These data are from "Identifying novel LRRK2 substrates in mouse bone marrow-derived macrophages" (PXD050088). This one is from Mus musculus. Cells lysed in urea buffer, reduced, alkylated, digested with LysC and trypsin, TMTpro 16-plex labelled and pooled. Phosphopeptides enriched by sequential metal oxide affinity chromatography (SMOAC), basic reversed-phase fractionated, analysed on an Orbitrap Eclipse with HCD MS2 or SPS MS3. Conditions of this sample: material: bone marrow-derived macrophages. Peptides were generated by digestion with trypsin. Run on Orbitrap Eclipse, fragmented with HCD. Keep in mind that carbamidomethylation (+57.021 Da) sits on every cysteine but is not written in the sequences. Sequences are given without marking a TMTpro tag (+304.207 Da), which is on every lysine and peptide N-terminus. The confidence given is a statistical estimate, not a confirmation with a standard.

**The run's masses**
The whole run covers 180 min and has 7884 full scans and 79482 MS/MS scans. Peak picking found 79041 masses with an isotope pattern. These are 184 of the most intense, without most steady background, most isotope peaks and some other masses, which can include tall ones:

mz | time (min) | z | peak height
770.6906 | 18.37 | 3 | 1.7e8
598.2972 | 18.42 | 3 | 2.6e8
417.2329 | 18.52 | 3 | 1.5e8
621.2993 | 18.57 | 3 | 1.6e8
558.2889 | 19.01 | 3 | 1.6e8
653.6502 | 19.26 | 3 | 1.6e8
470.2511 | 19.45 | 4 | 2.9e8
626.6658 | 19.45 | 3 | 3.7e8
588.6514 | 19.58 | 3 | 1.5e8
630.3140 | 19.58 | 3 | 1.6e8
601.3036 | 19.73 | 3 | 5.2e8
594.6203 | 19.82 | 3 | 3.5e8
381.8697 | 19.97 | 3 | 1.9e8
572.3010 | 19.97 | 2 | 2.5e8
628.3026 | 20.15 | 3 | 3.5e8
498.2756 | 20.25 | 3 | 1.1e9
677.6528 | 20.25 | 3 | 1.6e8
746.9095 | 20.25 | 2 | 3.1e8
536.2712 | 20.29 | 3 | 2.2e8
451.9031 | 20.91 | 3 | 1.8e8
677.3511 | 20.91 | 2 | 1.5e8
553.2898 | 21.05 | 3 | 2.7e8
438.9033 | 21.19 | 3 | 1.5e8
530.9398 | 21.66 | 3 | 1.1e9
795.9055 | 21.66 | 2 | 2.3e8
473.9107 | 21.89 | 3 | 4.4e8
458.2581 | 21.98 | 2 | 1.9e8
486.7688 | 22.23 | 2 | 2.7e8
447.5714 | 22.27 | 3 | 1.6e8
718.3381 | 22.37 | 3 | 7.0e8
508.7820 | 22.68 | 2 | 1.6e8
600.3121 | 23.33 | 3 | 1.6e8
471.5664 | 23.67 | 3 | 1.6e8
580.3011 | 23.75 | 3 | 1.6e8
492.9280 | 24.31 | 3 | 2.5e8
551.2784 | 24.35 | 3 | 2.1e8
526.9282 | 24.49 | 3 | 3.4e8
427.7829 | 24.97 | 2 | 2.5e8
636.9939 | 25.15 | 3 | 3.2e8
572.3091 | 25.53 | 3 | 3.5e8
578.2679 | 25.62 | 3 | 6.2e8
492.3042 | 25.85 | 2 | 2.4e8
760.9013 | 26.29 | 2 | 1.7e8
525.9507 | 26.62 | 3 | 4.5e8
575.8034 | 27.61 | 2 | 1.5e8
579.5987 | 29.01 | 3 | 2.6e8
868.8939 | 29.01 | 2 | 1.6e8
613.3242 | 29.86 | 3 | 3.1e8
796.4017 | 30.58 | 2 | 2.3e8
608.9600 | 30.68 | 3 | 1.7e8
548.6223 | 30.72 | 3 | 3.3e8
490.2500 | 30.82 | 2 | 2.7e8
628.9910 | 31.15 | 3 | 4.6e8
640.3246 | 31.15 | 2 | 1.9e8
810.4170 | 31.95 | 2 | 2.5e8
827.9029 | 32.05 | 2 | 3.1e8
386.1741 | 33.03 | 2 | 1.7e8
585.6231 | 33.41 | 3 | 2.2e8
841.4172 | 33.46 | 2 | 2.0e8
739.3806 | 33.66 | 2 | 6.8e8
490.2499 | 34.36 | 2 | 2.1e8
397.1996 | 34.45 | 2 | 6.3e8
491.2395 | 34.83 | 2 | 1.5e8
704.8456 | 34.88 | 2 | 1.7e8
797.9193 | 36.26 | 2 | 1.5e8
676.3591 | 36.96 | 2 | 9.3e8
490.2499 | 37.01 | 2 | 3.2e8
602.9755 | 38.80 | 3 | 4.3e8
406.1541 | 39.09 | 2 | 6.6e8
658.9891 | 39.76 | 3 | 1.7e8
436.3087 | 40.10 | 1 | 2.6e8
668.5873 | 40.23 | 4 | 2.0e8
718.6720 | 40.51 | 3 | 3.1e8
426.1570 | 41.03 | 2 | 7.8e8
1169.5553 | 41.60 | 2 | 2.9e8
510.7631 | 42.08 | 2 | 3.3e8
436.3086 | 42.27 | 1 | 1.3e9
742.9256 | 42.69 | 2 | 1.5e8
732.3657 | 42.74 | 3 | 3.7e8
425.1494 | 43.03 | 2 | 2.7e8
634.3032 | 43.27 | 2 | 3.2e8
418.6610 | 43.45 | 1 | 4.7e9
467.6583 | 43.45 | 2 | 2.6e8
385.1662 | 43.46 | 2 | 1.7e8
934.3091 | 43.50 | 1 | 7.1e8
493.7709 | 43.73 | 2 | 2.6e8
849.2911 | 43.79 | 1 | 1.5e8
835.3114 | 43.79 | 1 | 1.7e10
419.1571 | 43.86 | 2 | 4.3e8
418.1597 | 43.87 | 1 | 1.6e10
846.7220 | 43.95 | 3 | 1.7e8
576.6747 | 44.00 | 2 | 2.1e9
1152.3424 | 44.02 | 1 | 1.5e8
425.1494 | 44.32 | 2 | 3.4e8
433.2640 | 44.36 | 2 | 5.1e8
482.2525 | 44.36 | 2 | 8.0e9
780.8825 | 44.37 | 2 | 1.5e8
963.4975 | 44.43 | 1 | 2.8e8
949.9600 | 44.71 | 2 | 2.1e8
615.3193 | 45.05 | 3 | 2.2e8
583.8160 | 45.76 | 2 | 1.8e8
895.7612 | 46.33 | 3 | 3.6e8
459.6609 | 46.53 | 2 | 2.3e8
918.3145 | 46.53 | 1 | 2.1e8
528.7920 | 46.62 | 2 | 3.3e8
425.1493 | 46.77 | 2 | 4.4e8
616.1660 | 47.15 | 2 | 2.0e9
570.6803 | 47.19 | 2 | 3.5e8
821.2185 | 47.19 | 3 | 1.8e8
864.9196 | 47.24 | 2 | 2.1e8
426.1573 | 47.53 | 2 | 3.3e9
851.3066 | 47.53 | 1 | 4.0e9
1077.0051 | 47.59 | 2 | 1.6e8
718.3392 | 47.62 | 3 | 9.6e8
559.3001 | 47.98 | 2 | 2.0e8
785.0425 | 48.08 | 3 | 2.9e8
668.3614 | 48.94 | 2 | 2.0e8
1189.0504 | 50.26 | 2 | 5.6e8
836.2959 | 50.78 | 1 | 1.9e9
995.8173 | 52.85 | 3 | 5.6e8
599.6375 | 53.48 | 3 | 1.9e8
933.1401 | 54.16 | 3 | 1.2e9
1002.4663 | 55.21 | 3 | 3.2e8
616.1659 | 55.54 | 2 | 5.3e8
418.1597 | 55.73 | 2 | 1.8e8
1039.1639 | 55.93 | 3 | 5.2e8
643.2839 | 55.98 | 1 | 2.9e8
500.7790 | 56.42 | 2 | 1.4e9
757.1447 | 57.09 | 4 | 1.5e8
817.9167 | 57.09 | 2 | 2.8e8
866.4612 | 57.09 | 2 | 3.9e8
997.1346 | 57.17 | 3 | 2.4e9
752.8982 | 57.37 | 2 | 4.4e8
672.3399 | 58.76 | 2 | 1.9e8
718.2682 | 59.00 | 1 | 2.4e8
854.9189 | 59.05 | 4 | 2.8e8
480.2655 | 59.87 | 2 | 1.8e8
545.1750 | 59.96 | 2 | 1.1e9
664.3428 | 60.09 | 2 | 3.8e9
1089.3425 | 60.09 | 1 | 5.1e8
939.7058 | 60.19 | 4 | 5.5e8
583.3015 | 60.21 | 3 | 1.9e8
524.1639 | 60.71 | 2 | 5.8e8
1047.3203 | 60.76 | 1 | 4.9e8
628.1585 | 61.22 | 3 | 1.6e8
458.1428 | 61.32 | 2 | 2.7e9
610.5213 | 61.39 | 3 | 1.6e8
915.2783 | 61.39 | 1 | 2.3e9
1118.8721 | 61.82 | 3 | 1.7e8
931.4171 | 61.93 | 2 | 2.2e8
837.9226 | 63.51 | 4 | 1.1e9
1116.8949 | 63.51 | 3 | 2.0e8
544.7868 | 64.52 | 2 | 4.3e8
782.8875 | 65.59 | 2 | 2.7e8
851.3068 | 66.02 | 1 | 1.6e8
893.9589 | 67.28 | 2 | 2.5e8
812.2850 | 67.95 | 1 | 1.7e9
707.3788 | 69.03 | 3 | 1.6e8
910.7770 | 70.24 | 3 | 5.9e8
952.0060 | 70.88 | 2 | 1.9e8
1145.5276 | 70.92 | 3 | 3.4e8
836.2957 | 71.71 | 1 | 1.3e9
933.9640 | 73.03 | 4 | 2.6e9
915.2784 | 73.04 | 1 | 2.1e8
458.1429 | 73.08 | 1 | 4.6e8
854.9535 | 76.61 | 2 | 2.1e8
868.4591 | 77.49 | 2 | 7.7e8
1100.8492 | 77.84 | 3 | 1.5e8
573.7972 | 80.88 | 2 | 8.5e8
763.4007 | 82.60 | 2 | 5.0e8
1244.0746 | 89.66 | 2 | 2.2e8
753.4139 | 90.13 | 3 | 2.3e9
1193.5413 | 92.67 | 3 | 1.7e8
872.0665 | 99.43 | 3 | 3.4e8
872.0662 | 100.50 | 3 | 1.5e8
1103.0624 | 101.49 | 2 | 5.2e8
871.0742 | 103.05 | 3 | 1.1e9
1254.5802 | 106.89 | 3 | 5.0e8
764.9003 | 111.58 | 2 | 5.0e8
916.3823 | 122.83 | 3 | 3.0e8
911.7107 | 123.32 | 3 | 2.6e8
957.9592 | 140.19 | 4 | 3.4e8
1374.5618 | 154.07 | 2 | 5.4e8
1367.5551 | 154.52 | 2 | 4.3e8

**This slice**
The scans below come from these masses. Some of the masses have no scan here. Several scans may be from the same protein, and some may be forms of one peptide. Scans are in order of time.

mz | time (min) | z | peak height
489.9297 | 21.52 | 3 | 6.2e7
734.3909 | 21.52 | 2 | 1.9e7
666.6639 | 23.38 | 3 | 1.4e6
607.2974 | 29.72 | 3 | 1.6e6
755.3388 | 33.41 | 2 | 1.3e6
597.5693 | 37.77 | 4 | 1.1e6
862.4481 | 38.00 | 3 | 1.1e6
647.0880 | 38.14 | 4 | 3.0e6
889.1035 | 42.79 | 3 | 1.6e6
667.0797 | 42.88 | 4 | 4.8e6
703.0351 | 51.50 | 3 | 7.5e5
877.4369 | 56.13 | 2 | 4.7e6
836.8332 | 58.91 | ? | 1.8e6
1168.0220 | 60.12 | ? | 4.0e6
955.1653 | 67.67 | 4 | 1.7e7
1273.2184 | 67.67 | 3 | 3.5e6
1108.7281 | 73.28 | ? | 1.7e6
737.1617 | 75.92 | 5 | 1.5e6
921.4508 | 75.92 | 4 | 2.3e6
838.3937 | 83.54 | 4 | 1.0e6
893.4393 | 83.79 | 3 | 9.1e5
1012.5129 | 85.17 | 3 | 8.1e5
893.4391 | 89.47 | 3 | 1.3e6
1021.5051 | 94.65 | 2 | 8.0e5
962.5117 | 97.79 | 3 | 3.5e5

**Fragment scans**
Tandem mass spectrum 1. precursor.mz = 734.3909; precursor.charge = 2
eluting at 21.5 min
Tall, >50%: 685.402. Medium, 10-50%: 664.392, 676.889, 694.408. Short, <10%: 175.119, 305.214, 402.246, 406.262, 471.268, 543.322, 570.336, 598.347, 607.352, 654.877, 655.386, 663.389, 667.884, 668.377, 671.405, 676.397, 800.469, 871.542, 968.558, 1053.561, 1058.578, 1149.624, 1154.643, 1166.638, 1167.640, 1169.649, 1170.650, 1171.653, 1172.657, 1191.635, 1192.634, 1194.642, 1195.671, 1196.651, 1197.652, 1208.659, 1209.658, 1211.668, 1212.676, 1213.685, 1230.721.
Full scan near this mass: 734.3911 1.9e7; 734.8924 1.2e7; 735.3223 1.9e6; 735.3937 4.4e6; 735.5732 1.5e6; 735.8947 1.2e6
Fragment matches:
* 175.119 = y1+
* 305.214 = intact tag
* 402.246 = y3+
* 406.262 = b1+
* 471.268 = y4-H3PO4+
* 543.322 = b2+
* 570.336 = y5-H3PO4+
* 598.347 = b8-H3PO4++
* 685.402 = precursor-H3PO4++
* 800.469 = b4+
* 968.558 = b6-H3PO4+
Match: THTRVS[Phospho]VQR
Confidence: confident
Close rivals: -

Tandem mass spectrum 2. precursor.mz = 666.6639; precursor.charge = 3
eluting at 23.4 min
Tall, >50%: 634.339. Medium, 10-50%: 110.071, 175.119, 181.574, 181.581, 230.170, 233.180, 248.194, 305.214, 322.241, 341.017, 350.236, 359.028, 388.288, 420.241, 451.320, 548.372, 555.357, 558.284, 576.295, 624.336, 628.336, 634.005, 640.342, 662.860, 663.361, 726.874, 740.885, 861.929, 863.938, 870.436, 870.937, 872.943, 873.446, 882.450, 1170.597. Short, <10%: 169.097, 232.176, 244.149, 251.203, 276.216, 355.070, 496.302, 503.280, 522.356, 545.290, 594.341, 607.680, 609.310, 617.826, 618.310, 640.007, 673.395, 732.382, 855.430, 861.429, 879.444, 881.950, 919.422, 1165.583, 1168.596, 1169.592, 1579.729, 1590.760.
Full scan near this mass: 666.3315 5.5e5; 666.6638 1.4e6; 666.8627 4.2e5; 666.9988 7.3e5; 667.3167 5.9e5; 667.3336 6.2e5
Fragment matches:
* 305.214 = intact tag
* 420.241 = b1+
* 451.320 = y1+
* 522.356 = y2+
* 576.295 = b3-H3PO4+
* 634.005 = precursor-H3PO4+++
* 634.339 = precursor-H3PO4+++ isotope
* 662.860 = y11++
* 663.361 = y11++ isotope
* 740.885 = y13-H3PO4++
Match: DSS[Phospho]PSGRGSSSSAK
Confidence: leaning
Close rivals: DS[Phospho]SPSGRGSSSSAK (doubtful)
Same sequence; the site is what is uncertain.

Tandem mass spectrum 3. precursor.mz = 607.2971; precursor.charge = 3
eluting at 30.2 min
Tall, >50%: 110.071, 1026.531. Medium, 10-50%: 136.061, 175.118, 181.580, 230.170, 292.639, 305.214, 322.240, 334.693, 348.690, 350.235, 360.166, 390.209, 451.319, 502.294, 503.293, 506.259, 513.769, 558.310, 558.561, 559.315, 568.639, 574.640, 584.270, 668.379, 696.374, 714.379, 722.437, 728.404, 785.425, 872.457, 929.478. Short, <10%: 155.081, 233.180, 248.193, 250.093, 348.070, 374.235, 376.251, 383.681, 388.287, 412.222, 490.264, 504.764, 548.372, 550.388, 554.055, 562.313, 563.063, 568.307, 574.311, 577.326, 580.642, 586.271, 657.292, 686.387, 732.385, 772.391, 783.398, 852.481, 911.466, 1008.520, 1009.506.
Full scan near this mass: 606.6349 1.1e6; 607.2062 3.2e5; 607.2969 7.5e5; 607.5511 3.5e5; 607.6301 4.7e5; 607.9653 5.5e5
Fragment matches:
* 110.071 = imm H
* 155.081 = int(PG)
* 175.118 = y1+
* 305.214 = intact tag
* 348.690 = b5-H3PO4++
* 390.209 = y4+
* 502.294 = b3-H3PO4+
* 503.293 = y5+
* 504.764 = y11-H2O++
* 513.769 = y11++
* 559.315 = b4-H3PO4+
* 574.640 = precursor-H3PO4+++
* 657.292 = b4+
* 696.374 = b5-H3PO4+
* 728.404 = y7+
* 785.425 = y8+
* 872.457 = y9+
* 911.466 = y10-H2O+
* 929.478 = y10+
* 1008.520 = y11-H2O+
* 1009.506 = y11-NH3+
* 1026.531 = y11+
Match: S[Phospho]AGGHPGSGPQLGTGR
Confidence: confident
Close rivals: -

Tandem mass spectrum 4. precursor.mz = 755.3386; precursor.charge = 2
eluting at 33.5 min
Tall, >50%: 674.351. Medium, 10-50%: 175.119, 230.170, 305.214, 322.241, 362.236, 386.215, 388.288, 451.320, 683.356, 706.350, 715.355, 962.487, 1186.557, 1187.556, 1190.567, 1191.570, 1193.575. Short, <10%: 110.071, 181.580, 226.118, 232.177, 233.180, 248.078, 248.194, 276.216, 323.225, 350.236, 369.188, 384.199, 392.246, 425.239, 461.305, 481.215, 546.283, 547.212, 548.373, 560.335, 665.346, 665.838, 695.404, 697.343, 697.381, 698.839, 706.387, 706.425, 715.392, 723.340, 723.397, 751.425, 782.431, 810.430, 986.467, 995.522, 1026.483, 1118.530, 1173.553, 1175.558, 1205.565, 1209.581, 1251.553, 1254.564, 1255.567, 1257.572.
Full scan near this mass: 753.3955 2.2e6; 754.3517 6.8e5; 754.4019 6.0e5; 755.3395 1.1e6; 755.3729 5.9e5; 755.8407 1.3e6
Fragment matches:
* 175.119 = y1+
* 305.214 = intact tag
* 362.236 = b1+
* 369.188 = y3-NH3+
* 386.215 = y3+
* 560.335 = b3+
* 695.404 = a4+
* 706.350 = precursor-H3PO4++
* 723.340 = precursor-CH4SO++
* 723.397 = b4+
* 782.431 = a5+
* 810.430 = b5+
* 1026.483 = b7-H3PO4+
Match: GPTYSM[Oxidation]S[Phospho]PNR
Confidence: confident
Close rivals: -

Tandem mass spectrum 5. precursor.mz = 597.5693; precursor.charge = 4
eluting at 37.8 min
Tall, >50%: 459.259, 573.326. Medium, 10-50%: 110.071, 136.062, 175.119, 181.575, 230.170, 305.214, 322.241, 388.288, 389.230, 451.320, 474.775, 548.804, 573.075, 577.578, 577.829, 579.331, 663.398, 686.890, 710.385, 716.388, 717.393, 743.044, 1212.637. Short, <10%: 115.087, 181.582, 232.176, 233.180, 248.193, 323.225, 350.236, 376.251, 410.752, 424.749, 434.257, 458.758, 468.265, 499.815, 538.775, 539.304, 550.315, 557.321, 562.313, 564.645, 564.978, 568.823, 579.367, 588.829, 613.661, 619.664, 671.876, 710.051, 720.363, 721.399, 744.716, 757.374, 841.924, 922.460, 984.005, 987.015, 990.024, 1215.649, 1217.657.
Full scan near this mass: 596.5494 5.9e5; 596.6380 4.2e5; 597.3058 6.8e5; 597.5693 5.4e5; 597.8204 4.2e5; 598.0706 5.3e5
Fragment matches:
* 305.214 = intact tag
* 376.251 = b1+
* 389.230 = b5++
* 424.749 = b6++
* 451.320 = y1+
* 459.259 = b7-H3PO4++
* 474.775 = y5++
* 550.315 = b3+
* 557.321 = b9-H3PO4++
* 573.075 = precursor-H3PO4++++
* 573.326 = precursor-H3PO4++++ isotope
* 588.829 = y7++
* 663.398 = y3+
* 686.890 = y9++
* 710.385 = int(PVVEER)
* 720.363 = b11++
* 721.399 = y10-H3PO4++
Match: ASSARAS[Phospho]PVVEERPDK
Confidence: confident
Close rivals: -

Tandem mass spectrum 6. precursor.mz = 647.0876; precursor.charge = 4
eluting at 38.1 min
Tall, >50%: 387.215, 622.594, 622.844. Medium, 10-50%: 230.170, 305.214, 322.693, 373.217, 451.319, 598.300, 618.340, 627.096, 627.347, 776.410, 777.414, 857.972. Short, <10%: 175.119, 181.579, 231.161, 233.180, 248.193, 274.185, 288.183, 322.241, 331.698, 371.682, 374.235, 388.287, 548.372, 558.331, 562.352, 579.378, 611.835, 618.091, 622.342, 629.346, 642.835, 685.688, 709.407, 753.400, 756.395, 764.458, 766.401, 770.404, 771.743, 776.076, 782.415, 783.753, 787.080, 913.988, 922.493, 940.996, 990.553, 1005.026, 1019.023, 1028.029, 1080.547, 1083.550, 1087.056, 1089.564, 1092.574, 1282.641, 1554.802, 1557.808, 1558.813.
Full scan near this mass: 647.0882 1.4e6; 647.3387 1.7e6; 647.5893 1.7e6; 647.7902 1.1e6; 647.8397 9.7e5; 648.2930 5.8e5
Fragment matches:
* 231.161 = b1++
* 288.183 = b2++
* 305.214 = intact tag
* 322.693 = b3-H3PO4++
* 371.682 = b3++
* 387.215 = b4-H3PO4++
* 451.319 = y1+
* 558.331 = b2-NH3+
* 562.352 = y2-NH3+
* 579.378 = y2+
* 622.594 = precursor-H3PO4++++
* 622.844 = precursor-H3PO4++++ isotope
* 642.835 = precursor-NH3++++
* 709.407 = y10++
* 764.458 = y4+
* 857.972 = y13++
* 913.988 = y14-NH3++
* 922.493 = y14++
* 990.553 = y6+
* 1019.023 = b16-H3PO4++
Match: RNS[Phospho]EPAEGLRTPEGQQK
Confidence: confident
Close rivals: -

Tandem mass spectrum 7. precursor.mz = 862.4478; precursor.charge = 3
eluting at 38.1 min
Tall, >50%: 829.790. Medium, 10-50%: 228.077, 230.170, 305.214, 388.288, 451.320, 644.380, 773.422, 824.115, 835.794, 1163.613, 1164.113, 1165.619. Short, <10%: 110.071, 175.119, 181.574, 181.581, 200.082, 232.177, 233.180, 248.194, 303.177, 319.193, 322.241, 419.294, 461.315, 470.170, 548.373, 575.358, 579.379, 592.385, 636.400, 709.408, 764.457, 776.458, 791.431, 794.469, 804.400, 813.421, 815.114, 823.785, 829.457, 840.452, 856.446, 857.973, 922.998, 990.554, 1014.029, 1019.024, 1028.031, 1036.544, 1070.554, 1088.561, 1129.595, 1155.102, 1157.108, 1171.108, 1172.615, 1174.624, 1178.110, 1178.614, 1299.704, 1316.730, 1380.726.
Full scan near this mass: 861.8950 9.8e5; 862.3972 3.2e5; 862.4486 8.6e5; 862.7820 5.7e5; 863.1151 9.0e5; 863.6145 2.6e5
Same neutral mass as scan 6, in a different charge state and at about the same time. Shared peaks include that scan's y1+, y2+, y4+, y6+, y10++ and y13++.
Fragment matches:
* 305.214 = intact tag
* 451.320 = y1+
* 461.315 = b1+
* 575.358 = b2+
* 579.379 = y2+
* 644.380 = b3-H3PO4+
* 709.408 = y10++
* 764.457 = y4+
* 773.422 = b4-H3PO4+
* 829.790 = precursor-H3PO4+++
* 856.446 = precursor-H2O+++
* 857.973 = y13++
* 990.554 = y6+
* 1014.029 = y16-H3PO4++
* 1019.024 = b16-H3PO4++
* 1070.554 = b7-H3PO4+
Match: RNS[Phospho]EPAEGLRTPEGQQK
Confidence: leaning
Close rivals: RNSEPAEGLRT[Phospho]PEGQQK (doubtful)
Same sequence; the site is what is uncertain.

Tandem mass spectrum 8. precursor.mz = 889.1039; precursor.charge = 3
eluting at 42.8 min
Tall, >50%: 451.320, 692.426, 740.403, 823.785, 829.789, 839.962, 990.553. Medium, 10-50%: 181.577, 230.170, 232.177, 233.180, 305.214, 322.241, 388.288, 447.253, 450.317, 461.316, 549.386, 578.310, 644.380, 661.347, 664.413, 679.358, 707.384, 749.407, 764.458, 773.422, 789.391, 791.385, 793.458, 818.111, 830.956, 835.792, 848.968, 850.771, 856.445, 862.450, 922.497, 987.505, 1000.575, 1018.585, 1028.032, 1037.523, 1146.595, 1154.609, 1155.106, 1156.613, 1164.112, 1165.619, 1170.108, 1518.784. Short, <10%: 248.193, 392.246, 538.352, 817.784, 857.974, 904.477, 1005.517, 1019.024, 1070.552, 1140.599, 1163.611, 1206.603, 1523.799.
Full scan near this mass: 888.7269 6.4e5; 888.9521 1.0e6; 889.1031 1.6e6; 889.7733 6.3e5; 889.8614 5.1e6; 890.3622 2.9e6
Against scan 6, this peptide measures about 79.97 Da heavier. Shared peaks include scan 6's y1+, y4+ and y6+.
Fragment matches:
* 305.214 = intact tag
* 447.253 = y5++
* 451.320 = y1+
* 461.316 = b1+
* 644.380 = b3-H3PO4+
* 764.458 = y4+
* 773.422 = b4-H3PO4+
* 789.391 = b11-H3PO4++
* 848.968 = y13-H3PO4++
* 856.445 = precursor-H3PO4+++
* 990.553 = y6+
* 1070.552 = b7-H3PO4+
Match: RNS[Phospho]EPAEGLRT[Phospho]PEGQQK
Confidence: confident
Close rivals: -

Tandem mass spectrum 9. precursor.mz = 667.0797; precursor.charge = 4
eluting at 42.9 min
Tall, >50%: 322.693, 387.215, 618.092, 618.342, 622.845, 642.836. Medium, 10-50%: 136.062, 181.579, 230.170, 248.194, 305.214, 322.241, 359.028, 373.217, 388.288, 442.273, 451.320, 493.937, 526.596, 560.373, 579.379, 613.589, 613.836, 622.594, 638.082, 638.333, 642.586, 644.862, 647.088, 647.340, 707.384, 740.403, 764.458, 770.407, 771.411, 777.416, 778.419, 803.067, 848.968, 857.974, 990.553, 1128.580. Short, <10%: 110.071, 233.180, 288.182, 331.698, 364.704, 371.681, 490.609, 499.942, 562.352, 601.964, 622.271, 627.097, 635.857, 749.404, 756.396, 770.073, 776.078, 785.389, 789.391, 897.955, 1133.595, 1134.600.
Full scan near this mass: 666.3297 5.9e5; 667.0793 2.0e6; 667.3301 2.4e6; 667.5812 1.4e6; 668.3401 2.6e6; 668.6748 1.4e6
Same neutral mass as scan 8, in a different charge state and at about the same time. Recurring here: scan 8's y1+, y4+ and y6+.
Fragment matches:
* 288.182 = b2++
* 305.214 = intact tag
* 322.693 = b3-H3PO4++
* 371.681 = b3++
* 387.215 = b4-H3PO4++
* 451.320 = y1+
* 562.352 = y2-NH3+
* 579.379 = y2+
* 642.586 = precursor-H3PO4++++
* 642.836 = precursor-H3PO4++++ isotope
* 764.458 = y4+
* 789.391 = b11-H3PO4++
* 848.968 = y13-H3PO4++
* 897.955 = y13++
* 990.553 = y6+
Match: RNS[Phospho]EPAEGLRT[Phospho]PEGQQK
Confidence: confident
Close rivals: -

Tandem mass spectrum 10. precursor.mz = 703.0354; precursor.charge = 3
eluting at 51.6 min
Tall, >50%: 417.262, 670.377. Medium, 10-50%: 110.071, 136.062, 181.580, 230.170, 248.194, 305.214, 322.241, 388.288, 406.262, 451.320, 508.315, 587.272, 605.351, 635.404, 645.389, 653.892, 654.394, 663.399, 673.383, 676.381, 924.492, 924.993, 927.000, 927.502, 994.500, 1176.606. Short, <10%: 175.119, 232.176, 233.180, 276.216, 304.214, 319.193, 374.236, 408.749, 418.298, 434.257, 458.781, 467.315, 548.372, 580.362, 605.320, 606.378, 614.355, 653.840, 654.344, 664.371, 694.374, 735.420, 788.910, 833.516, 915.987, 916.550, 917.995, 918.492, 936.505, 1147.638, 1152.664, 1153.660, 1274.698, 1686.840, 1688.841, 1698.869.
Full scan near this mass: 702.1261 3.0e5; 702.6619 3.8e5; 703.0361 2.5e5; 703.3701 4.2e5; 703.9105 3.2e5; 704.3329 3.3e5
Fragment matches:
* 304.214 = y2++
* 305.214 = intact tag
* 406.262 = b1+
* 408.749 = y4-NH3++
* 417.262 = y4++
* 451.320 = y1+
* 458.781 = y5-H3PO4++
* 508.315 = y6-H3PO4++
* 606.378 = b3+
* 670.377 = precursor-H3PO4+++
* 735.420 = b4+
* 833.516 = y4+
* 916.550 = y5-H3PO4+
* 994.500 = b7+
* 1176.606 = b9-H3PO4+
* 1274.698 = y9-H3PO4+
Match: TSLEGSDVT[Phospho]PERK
Confidence: confident
Close rivals: -

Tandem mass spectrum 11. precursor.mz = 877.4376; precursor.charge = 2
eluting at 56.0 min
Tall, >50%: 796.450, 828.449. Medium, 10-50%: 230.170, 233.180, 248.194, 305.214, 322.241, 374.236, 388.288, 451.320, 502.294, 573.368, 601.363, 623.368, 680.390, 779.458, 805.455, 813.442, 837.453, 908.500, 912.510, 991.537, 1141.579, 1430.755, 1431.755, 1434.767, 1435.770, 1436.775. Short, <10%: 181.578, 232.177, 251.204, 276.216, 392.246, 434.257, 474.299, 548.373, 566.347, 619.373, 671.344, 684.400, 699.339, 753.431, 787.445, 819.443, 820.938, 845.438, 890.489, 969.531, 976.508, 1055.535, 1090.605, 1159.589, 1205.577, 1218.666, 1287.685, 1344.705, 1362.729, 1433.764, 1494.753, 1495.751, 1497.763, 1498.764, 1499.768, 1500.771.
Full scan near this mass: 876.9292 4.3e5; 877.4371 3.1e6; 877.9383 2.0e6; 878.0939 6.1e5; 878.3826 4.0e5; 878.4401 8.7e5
Fragment matches:
* 305.214 = intact tag
* 451.320 = y1+
* 502.294 = b2-H3PO4+
* 566.347 = y2+
* 601.363 = b3-H3PO4+
* 623.368 = y3+
* 671.344 = a3+
* 680.390 = y4+
* 699.339 = b3+
* 779.458 = y5+
* 828.449 = precursor-H3PO4++
* 845.438 = precursor-CH4SO++
* 890.489 = y6-H2O+
* 908.500 = y6+
* 976.508 = b6-H3PO4+
* 991.537 = y7-CH4SO+
* 1055.535 = y7+
* 1090.605 = y8-CH4SO+
* 1205.577 = b9-H3PO4+
* 1218.666 = y9-CH4SO+
Match: S[Phospho]QVM[Oxidation]EVGGDK
Confidence: confident
Close rivals: -

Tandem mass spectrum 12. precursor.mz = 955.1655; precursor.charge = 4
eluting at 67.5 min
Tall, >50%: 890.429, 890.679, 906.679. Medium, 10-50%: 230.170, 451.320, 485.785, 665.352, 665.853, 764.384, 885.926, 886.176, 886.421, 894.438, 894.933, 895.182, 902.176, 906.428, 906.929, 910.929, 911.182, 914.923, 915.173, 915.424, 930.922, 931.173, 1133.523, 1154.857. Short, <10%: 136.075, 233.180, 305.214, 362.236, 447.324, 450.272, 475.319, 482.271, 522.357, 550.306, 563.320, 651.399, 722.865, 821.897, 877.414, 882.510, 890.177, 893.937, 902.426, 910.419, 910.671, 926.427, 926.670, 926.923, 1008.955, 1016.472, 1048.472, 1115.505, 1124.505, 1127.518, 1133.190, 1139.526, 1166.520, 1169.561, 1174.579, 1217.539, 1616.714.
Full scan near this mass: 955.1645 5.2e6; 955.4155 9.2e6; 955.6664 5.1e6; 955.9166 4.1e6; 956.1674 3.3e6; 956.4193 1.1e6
Fragment matches:
* 136.075 = imm Y
* 305.214 = intact tag
* 362.236 = b1+
* 447.324 = a2+
* 451.320 = y1+
* 475.319 = b2+
* 482.271 = b7++
* 485.785 = y5++
* 522.357 = y2+
* 550.306 = y6++
* 651.399 = y3+
* 665.352 = y8++
* 665.853 = y8++ isotope
* 722.865 = y9++
* 764.384 = y10-H3PO4++
* 821.897 = y11-H3PO4++
* 886.421 = y12-H3PO4++
Match: GLM[Oxidation]AGGRPEGQYS[Phospho]EDEDT[Phospho]DTEEYREAK
Confidence: tentative
Close rivals: GLM[Oxidation]AGGRPEGQY[Phospho]SEDEDT[Phospho]DTEEYREAK (tentative)
Same sequence; the site is what is uncertain.

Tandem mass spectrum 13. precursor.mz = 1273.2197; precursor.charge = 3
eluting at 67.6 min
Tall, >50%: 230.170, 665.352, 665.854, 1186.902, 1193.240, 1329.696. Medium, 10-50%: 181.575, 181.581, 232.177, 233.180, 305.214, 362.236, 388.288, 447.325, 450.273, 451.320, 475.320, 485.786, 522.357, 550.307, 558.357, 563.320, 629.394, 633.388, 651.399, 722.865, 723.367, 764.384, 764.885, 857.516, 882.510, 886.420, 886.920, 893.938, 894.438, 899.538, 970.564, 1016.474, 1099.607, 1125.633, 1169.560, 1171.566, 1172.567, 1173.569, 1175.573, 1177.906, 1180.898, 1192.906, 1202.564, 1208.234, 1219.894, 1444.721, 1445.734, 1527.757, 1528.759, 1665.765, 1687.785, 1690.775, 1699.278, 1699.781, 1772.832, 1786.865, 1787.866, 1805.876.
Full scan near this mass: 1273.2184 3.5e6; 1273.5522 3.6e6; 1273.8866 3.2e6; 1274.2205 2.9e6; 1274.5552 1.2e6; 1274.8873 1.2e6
Fragment matches:
* 305.214 = intact tag
* 362.236 = b1+
* 447.325 = a2+
* 451.320 = y1+
* 475.320 = b2+
* 485.786 = y5++
* 522.357 = y2+
* 550.307 = y6++
* 558.357 = b3-CH4SO+
* 629.394 = b4-CH4SO+
* 633.388 = y3-H2O+
* 651.399 = y3+
* 665.352 = y8++
* 665.854 = y8++ isotope
* 722.865 = y9++
* 723.367 = y9++ isotope
* 764.384 = y10-H3PO4++
* 764.885 = y10-H3PO4++ isotope
* 886.420 = y12-H3PO4++
* 886.920 = y12-H3PO4++ isotope
* 899.538 = b7-CH4SO+
* 970.564 = y5+
* 1099.607 = y6+
* 1125.633 = b9-CH4SO+
* 1329.696 = y8+
* 1444.721 = y9+
* 1445.734 = y9+ isotope
* 1527.757 = y10-H3PO4+
* 1528.759 = y10-H3PO4+ isotope
Match: GLM[Oxidation]AGGRPEGQYS[Phospho]EDEDT[Phospho]DTEEYREAK
Confidence: tentative
Close rivals: GLM[Oxidation]AGGRPEGQY[Phospho]SEDEDT[Phospho]DTEEYREAK (tentative)
Same sequence; the site is what is uncertain.

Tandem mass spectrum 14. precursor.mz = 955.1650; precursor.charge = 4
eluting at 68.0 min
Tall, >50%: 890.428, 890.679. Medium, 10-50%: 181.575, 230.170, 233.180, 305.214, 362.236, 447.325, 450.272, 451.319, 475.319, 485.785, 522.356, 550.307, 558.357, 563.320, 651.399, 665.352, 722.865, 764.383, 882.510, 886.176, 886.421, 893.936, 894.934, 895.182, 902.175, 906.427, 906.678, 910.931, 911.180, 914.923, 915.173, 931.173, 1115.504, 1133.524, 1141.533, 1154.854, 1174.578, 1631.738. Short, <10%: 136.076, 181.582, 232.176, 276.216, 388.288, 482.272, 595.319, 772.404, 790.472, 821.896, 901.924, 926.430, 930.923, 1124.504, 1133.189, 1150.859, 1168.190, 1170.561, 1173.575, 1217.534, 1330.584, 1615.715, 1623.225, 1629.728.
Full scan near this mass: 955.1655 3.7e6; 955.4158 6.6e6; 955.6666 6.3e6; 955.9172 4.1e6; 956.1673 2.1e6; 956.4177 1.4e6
Fragment matches:
* 136.076 = imm Y
* 305.214 = intact tag
* 362.236 = b1+
* 447.325 = a2+
* 451.319 = y1+
* 475.319 = b2+
* 482.272 = b7++
* 485.785 = y5++
* 522.356 = y2+
* 550.307 = y6++
* 558.357 = b3-CH4SO+
* 595.319 = b9++
* 651.399 = y3+
* 665.352 = y8++
* 722.865 = y9++
* 764.383 = y10-H3PO4++
* 790.472 = y4-NH3+
* 821.896 = y11-H3PO4++
* 886.421 = y12-H3PO4++
Match: GLM[Oxidation]AGGRPEGQYS[Phospho]EDEDT[Phospho]DTEEYREAK
Confidence: tentative
Close rivals: GLM[Oxidation]AGGRPEGQY[Phospho]SEDEDT[Phospho]DTEEYREAK (tentative)
Same sequence; the site is what is uncertain.

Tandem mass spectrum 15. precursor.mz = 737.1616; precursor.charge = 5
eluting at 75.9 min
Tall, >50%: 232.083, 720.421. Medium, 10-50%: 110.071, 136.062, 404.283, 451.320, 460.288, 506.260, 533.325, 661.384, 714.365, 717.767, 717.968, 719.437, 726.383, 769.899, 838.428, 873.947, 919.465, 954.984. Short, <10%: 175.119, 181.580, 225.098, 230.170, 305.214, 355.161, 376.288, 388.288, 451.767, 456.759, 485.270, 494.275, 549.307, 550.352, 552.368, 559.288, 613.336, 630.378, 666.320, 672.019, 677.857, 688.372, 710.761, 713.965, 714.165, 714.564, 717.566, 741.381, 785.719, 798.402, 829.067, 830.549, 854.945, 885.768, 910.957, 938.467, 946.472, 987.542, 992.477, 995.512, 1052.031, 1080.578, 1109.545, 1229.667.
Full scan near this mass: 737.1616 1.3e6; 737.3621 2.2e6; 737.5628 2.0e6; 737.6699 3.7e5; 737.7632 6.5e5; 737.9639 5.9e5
Fragment matches:
* 110.071 = imm H
* 175.119 = y1+
* 225.098 = int(HS)
* 305.214 = intact tag
* 355.161 = int(PEQ)
* 376.288 = a1+
* 404.283 = b1+
* 460.288 = y4+
* 533.325 = b2+
* 549.307 = y10++
* 559.288 = y15+++
* 613.336 = y11++
* 661.384 = b3+
* 677.857 = y12++
* 717.566 = precursor-H3PO4^5
* 717.767 = precursor-H3PO4^5 isotope
* 717.968 = precursor-H3PO4^5 2nd isotope
* 726.383 = y13++
* 741.381 = b11-H3PO4++
* 769.899 = y14++
* 785.719 = y21+++
* 798.402 = b12-H3PO4++
* 838.428 = y15++
* 854.945 = b13-H3PO4++
* 873.947 = y16++
* 919.465 = b14-H3PO4++
* 938.467 = y17++
* 954.984 = b15-H3PO4++
* 987.542 = b7-H3PO4+
* 1052.031 = y19++
* 1080.578 = y10-NH3+
* 1109.545 = y20++
* 1229.667 = b9-H3PO4+
Match: VEQLS[Phospho]SGLEHDNLEAHSPEQPPRATDLTAR
Confidence: leaning
Close rivals: VEQLSS[Phospho]GLEHDNLEAHSPEQPPRATDLTAR (doubtful)
Same sequence; the site is what is uncertain.

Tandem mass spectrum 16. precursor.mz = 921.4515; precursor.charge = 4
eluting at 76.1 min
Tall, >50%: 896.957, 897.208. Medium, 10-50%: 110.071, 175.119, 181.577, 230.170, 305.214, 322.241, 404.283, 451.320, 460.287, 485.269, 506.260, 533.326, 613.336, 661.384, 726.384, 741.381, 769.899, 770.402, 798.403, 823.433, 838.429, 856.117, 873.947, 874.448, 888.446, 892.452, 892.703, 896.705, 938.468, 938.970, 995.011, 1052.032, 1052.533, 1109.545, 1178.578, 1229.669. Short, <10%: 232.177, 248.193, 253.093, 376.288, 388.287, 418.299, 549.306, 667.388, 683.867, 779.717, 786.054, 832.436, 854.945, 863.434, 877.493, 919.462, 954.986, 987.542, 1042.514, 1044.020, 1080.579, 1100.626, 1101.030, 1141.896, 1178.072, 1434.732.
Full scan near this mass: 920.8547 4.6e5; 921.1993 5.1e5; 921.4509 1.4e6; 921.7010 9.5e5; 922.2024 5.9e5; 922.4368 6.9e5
Fragment matches:
* 110.071 = imm H
* 175.119 = y1+
* 305.214 = intact tag
* 376.288 = a1+
* 404.283 = b1+
* 460.287 = y4+
* 533.326 = b2+
* 549.306 = y10++
* 613.336 = y11++
* 661.384 = b3+
* 683.867 = b10-H3PO4++
* 726.384 = y13++
* 741.381 = b11-H3PO4++
* 769.899 = y14++
* 770.402 = y14++ isotope
* 798.403 = b12-H3PO4++
* 838.429 = y15++
* 854.945 = b13-H3PO4++
* 873.947 = y16++
* 874.448 = y16++ isotope
* 896.705 = precursor-H3PO4++++
* 896.957 = precursor-H3PO4++++ isotope
* 897.208 = precursor-H3PO4++++ 2nd isotope
* 919.462 = b14-H3PO4++
* 938.468 = y17++
* 938.970 = y17++ isotope
* 954.986 = b15-H3PO4++
* 987.542 = b7-H3PO4+
* 995.011 = y18++
* 1052.032 = y19++
* 1052.533 = y19++ isotope
* 1080.579 = y10-NH3+
* 1100.626 = b8-H3PO4+
* 1101.030 = y20-NH3++
* 1109.545 = y20++
* 1178.072 = y21++
* 1178.578 = y21++ isotope
* 1229.669 = b9-H3PO4+
* 1434.732 = y13-NH3+
Match: VEQLS[Phospho]SGLEHDNLEAHSPEQPPRATDLTAR picked at isotope +1
Confidence: tentative
Close rivals: VEQLSS[Phospho]GLEHDNLEAHSPEQPPRATDLTAR picked at isotope +1 (tentative)
Same sequence; the site is what is uncertain.

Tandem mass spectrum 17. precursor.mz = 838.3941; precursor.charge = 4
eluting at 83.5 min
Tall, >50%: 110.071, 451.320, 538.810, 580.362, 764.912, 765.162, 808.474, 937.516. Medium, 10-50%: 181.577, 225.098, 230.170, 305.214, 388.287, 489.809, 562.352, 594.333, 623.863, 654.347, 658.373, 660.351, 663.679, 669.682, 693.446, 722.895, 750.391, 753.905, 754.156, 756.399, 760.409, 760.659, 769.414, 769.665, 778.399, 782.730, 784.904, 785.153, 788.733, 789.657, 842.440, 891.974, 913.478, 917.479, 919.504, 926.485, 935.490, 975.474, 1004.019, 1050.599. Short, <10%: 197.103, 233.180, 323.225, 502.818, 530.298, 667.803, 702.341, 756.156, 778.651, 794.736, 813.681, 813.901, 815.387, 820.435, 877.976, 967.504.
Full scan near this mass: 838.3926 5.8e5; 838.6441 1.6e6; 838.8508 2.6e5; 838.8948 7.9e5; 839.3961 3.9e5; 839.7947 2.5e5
Fragment matches:
* 110.071 = imm H
* 197.103 = int(SH-CO)
* 225.098 = int(SH)
* 305.214 = intact tag
* 451.320 = y1+
* 530.298 = b7-NH3++
* 538.810 = b7++
* 562.352 = y2-H2O+
* 580.362 = y2+
* 594.333 = y7++
* 623.863 = b9++
* 658.373 = b10-H3PO4++
* 693.446 = y3+
* 722.895 = b11-H3PO4++
* 808.474 = y4+
* 813.901 = precursor-H3PO4++++
* 919.504 = y5-H2O+
* 937.516 = y5+
* 1050.599 = y6+
Match: RSLRGSDAVS[Phospho]ETS[Phospho]S[Phospho]VSHIEDLEK
Confidence: doubtful
Close rivals: RSLRGSDAVS[Phospho]ETS[Phospho]SVS[Phospho]HIEDLEK (doubtful); RSLRGSDAVS[Phospho]ETSS[Phospho]VS[Phospho]HIEDLEK (doubtful); RSLRGSDAVS[Phospho]ET[Phospho]S[Phospho]SVSHIEDLEK (doubtful)
Same sequence; the site is what is uncertain.

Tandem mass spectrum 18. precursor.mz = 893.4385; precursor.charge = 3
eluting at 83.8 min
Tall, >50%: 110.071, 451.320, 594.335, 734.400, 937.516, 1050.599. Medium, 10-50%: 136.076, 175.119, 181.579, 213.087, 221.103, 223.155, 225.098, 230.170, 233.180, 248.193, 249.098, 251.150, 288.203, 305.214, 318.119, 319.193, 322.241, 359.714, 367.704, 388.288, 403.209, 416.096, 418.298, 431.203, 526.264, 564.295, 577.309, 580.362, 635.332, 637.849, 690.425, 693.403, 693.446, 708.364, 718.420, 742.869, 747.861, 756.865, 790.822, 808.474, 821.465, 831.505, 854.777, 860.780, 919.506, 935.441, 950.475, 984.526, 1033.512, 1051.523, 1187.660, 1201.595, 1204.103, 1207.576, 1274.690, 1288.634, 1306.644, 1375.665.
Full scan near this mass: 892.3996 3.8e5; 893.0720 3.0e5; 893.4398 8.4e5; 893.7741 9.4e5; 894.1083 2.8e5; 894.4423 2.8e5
Fragment matches:
* 110.071 = imm H
* 223.155 = int(HI-CO)
* 225.098 = int(SH)
* 251.150 = int(HI)
* 305.214 = intact tag
* 451.320 = y1+
* 564.295 = b3+
* 580.362 = y2+
* 594.335 = y7++
* 635.332 = b4+
* 637.849 = y8++
* 693.446 = y3+
* 734.400 = b5+
* 808.474 = y4+
* 860.780 = precursor-H3PO4+++
* 919.506 = y5-H2O+
* 937.516 = y5+
* 950.475 = b7+
* 1033.512 = b8-H2O+
* 1050.599 = y6+
* 1051.523 = b8+
* 1187.660 = y7+
* 1207.576 = b10-H3PO4+
* 1274.690 = y8+
* 1306.644 = b11-H3PO4+
Match: GSDAVSETSS[Phospho]VSHIEDLEK
Confidence: leaning
Close rivals: GSDAVSETS[Phospho]SVSHIEDLEK (doubtful)
Same sequence; the site is what is uncertain.

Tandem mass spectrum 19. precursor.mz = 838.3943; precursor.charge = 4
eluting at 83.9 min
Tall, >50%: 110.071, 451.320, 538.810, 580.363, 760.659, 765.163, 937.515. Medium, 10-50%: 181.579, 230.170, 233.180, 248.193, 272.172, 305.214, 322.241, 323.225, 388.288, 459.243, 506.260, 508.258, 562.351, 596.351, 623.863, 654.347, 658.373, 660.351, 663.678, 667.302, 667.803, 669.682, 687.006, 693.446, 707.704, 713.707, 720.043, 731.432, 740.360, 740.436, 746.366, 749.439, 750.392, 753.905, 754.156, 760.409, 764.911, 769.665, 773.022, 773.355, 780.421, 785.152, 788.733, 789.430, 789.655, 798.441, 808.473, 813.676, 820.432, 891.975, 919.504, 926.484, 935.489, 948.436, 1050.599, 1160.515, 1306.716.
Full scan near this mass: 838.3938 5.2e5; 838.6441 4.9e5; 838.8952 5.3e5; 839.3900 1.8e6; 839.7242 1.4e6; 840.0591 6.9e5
Fragment matches:
* 110.071 = imm H
* 305.214 = intact tag
* 451.320 = y1+
* 538.810 = b7++
* 562.351 = y2-H2O+
* 580.363 = y2+
* 623.863 = b9++
* 658.373 = b10-H3PO4++
* 693.446 = y3+
* 808.473 = y4+
* 919.504 = y5-H2O+
* 937.515 = y5+
* 1050.599 = y6+
Match: RSLRGSDAVS[Phospho]ETS[Phospho]SVS[Phospho]HIEDLEK
Confidence: doubtful
Close rivals: RSLRGSDAVS[Phospho]ETS[Phospho]S[Phospho]VSHIEDLEK (doubtful); RSLRGSDAVS[Phospho]ETSS[Phospho]VS[Phospho]HIEDLEK (doubtful); RSLRGSDAVS[Phospho]ET[Phospho]SSVS[Phospho]HIEDLEK (doubtful)
Same sequence; the site is what is uncertain.

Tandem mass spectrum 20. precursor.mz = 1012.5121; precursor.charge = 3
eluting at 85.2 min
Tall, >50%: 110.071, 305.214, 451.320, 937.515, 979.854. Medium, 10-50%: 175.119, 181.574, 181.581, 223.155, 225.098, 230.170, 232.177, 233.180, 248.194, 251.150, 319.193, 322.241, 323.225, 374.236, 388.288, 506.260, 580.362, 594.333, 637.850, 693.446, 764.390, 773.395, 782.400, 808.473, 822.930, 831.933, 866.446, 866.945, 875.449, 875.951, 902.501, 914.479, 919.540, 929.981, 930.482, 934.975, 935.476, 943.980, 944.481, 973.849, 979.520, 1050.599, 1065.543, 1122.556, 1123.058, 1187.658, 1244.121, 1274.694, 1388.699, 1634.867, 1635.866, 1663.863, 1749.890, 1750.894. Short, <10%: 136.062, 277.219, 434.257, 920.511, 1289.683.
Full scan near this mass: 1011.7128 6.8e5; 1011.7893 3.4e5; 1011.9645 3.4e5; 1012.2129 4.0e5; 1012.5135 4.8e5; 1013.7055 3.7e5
Fragment matches:
* 110.071 = imm H
* 223.155 = int(HI-CO)
* 225.098 = int(SH)
* 251.150 = int(HI)
* 305.214 = intact tag
* 451.320 = y1+
* 580.362 = y2+
* 594.333 = y7++
* 637.850 = y8++
* 693.446 = y3+
* 782.400 = b13-H3PO4++
* 808.473 = y4+
* 831.933 = b14-H3PO4++
* 875.449 = b15-H3PO4++
* 875.951 = b15-H3PO4++ isotope
* 902.501 = b6-H2O+
* 920.511 = b6+
* 937.515 = y5+
* 943.980 = b16-H3PO4++
* 944.481 = b16-H3PO4++ isotope
* 979.520 = precursor-H3PO4+++
* 979.854 = precursor-H3PO4+++ isotope
* 1050.599 = y6+
* 1122.556 = b19-H3PO4++
* 1123.058 = b19-H3PO4++ isotope
* 1187.658 = y7+
* 1274.694 = y8+
* 1749.890 = b15-H3PO4+
* 1750.894 = b15-H3PO4+ isotope
Match: SLRGSDAVSETSS[Phospho]VSHIEDLEK picked at isotope +1
Confidence: doubtful
Close rivals: SLRGSDAVS[Phospho]ETSSVSHIEDLEK picked at isotope +1 (doubtful); SLRGSDAVSETS[Phospho]SVSHIEDLEK picked at isotope +1 (doubtful); S[Phospho]LRGSDAVSETSSVSHIEDLEK picked at isotope +1 (doubtful)
Same sequence; the site is what is uncertain.

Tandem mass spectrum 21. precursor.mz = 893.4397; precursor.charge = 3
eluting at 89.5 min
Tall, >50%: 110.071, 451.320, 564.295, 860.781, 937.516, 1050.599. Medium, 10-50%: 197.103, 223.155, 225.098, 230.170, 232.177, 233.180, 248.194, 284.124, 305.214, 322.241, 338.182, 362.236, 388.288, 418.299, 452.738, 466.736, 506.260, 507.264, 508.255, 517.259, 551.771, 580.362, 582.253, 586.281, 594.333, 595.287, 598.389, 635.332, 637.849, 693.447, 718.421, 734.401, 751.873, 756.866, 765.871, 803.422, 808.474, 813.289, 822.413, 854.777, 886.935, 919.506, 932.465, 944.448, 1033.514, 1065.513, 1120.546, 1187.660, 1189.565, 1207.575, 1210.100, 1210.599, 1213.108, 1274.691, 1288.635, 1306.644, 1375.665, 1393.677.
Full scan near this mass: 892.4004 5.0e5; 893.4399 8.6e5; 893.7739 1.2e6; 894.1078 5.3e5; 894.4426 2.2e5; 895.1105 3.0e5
Fragment matches:
* 110.071 = imm H
* 197.103 = int(SH-CO)
* 225.098 = int(SH)
* 305.214 = intact tag
* 338.182 = int(SHI)
* 362.236 = b1+
* 451.320 = y1+
* 564.295 = b3+
* 580.362 = y2+
* 594.333 = y7++
* 635.332 = b4+
* 637.849 = y8++
* 693.447 = y3+
* 734.401 = b5+
* 765.871 = b13-H3PO4++
* 803.422 = b6-H3PO4+
* 808.474 = y4+
* 822.413 = b14-H3PO4++
* 860.781 = precursor-H3PO4+++
* 886.935 = b15-H3PO4++
* 919.506 = y5-H2O+
* 932.465 = b7-H3PO4+
* 937.516 = y5+
* 944.448 = b16-H3PO4++
* 1033.514 = b8-H3PO4+
* 1050.599 = y6+
* 1065.513 = b18-H3PO4++
* 1120.546 = b9-H3PO4+
* 1187.660 = y7+
* 1207.575 = b10-H3PO4+
* 1274.691 = y8+
* 1306.644 = b11-H3PO4+
* 1393.677 = b12-H3PO4+
Match: GSDAVS[Phospho]ETSSVSHIEDLEK
Confidence: confident
Close rivals: -

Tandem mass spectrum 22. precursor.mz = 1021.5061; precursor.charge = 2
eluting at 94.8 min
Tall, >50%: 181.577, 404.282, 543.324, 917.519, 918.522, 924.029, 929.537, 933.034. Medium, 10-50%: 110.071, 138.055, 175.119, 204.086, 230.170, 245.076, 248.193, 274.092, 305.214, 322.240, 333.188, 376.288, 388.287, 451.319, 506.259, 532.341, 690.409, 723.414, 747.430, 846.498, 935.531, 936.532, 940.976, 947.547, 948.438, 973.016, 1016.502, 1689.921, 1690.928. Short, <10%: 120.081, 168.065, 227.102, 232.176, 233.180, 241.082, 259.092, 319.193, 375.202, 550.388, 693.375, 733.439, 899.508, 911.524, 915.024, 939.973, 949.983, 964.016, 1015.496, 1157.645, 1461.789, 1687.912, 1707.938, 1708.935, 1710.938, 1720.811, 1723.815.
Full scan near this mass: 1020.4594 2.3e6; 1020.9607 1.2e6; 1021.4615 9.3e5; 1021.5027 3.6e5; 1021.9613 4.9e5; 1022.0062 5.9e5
Fragment matches:
* 175.119 = y1+
* 305.214 = intact tag
* 333.188 = y3+
* 376.288 = a1+
* 404.282 = b1+
* 532.341 = b2+
* 543.324 = y5+
* 690.409 = b4+
* 723.414 = y7-H3PO4+
* 747.430 = b5+
* 846.498 = b6+
* 917.519 = y9-H3PO4+
* 918.522 = y9-H3PO4+ isotope
* 929.537 = b7-H3PO4+
* 1015.496 = y9+
Match: VQGTGVT[Phospho]PPPT[Phospho]PLGTR
Confidence: confident
Close rivals: -

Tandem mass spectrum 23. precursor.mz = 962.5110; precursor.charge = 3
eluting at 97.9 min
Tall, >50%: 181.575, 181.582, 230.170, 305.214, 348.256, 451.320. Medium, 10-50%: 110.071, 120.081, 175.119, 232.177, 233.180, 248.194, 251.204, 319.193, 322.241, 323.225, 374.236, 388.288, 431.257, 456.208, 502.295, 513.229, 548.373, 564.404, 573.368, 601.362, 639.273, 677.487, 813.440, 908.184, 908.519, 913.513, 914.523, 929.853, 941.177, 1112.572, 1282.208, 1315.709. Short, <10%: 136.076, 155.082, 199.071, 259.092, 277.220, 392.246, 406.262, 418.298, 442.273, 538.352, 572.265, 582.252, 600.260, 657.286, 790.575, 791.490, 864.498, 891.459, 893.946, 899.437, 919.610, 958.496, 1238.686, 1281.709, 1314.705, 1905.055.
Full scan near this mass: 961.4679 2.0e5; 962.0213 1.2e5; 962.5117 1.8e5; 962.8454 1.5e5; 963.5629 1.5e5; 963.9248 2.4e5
Fragment matches:
* 305.214 = intact tag
* 451.320 = y1+
* 502.295 = b2-H3PO4+
* 564.404 = y2+
* 601.362 = b3-H3PO4+
* 677.487 = y3+
* 790.575 = y4+
* 791.490 = y8++
* 919.610 = y5+
Match: S[Phospho]QVM[Oxidation]EVGGDKDDEIILK picked at isotope +1
Confidence: confident
Close rivals: -

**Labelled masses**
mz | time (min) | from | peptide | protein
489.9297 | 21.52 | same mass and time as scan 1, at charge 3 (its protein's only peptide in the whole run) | THTRVS[Phospho]VQR | Rps2 (rests on one peptide)
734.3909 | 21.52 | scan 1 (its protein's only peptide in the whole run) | THTRVS[Phospho]VQR | Rps2 (rests on one peptide)
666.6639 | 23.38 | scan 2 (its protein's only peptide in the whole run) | DSS[Phospho]PSGRGSSSSAK (site uncertain) | Rbm15b (rests on one peptide)
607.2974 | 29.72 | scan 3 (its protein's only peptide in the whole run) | S[Phospho]AGGHPGSGPQLGTGR | Gipc1 (rests on one peptide)
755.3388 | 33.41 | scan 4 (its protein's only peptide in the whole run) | GPTYSM[Oxidation]S[Phospho]PNR | Trafd1 (rests on one peptide)
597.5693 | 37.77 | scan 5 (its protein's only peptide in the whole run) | ASSARAS[Phospho]PVVEERPDK | Lrrfip1 (or a close relative) (rests on one peptide)
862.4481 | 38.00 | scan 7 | RNS[Phospho]EPAEGLRTPEGQQK (site uncertain) | Daxx
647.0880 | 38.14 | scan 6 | RNS[Phospho]EPAEGLRTPEGQQK | Daxx
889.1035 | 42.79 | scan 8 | RNS[Phospho]EPAEGLRT[Phospho]PEGQQK | Daxx
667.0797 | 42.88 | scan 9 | RNS[Phospho]EPAEGLRT[Phospho]PEGQQK | Daxx
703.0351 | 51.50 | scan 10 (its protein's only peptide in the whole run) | TSLEGSDVT[Phospho]PERK | Trmt13 (rests on one peptide)
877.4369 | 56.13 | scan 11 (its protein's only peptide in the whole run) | S[Phospho]QVM[Oxidation]EVGGDK | Nifk (rests on one peptide)
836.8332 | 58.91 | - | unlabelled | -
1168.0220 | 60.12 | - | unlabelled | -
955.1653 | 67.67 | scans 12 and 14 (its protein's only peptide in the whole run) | GLM[Oxidation]AGGRPEGQYS[Phospho]EDEDT[Phospho]DTEEYREAK (site uncertain) | Ric8a (rests on one peptide)
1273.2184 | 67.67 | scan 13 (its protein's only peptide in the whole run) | GLM[Oxidation]AGGRPEGQYS[Phospho]EDEDT[Phospho]DTEEYREAK (site uncertain) | Ric8a (rests on one peptide)
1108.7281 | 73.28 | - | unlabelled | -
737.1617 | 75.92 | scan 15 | VEQLS[Phospho]SGLEHDNLEAHSPEQPPRATDLTAR (site uncertain) | Pdxdc1
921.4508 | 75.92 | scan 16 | VEQLS[Phospho]SGLEHDNLEAHSPEQPPRATDLTAR picked at isotope +1 (site uncertain) | Pdxdc1
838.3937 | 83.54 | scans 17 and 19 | RSLRGSDAVS[Phospho]ETS[Phospho]S[Phospho]VSHIEDLEK (only a guess) | Pdxdc1, if the peptide is right
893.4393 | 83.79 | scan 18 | GSDAVSETSS[Phospho]VSHIEDLEK (site uncertain) | Pdxdc1
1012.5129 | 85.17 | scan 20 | SLRGSDAVSETSS[Phospho]VSHIEDLEK picked at isotope +1 (only a guess) | Pdxdc1, if the peptide is right
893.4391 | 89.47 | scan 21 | GSDAVS[Phospho]ETSSVSHIEDLEK | Pdxdc1
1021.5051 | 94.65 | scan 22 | VQGTGVT[Phospho]PPPT[Phospho]PLGTR | Pdxdc1
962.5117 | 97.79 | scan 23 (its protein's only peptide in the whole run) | S[Phospho]QVM[Oxidation]EVGGDKDDEIILK picked at isotope +1 | Nifk (rests on one peptide)

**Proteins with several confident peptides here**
- Scans 11 and 23: 2 peptides of MKI67 FHA domain-interacting nucleolar phosphoprotein (Nifk, Q91VE6). These scans cover residues 270-286 of its 317 residues.
- Scans 15, 16, 18, 21 and 22: 3 peptides of Pyridoxal-dependent decarboxylase domain-containing protein 1 (Pdxdc1, Q99K01). These scans cover residues 681-696 and 713-761 of its 787 residues. Scans 17, 19 and 20 may belong here too.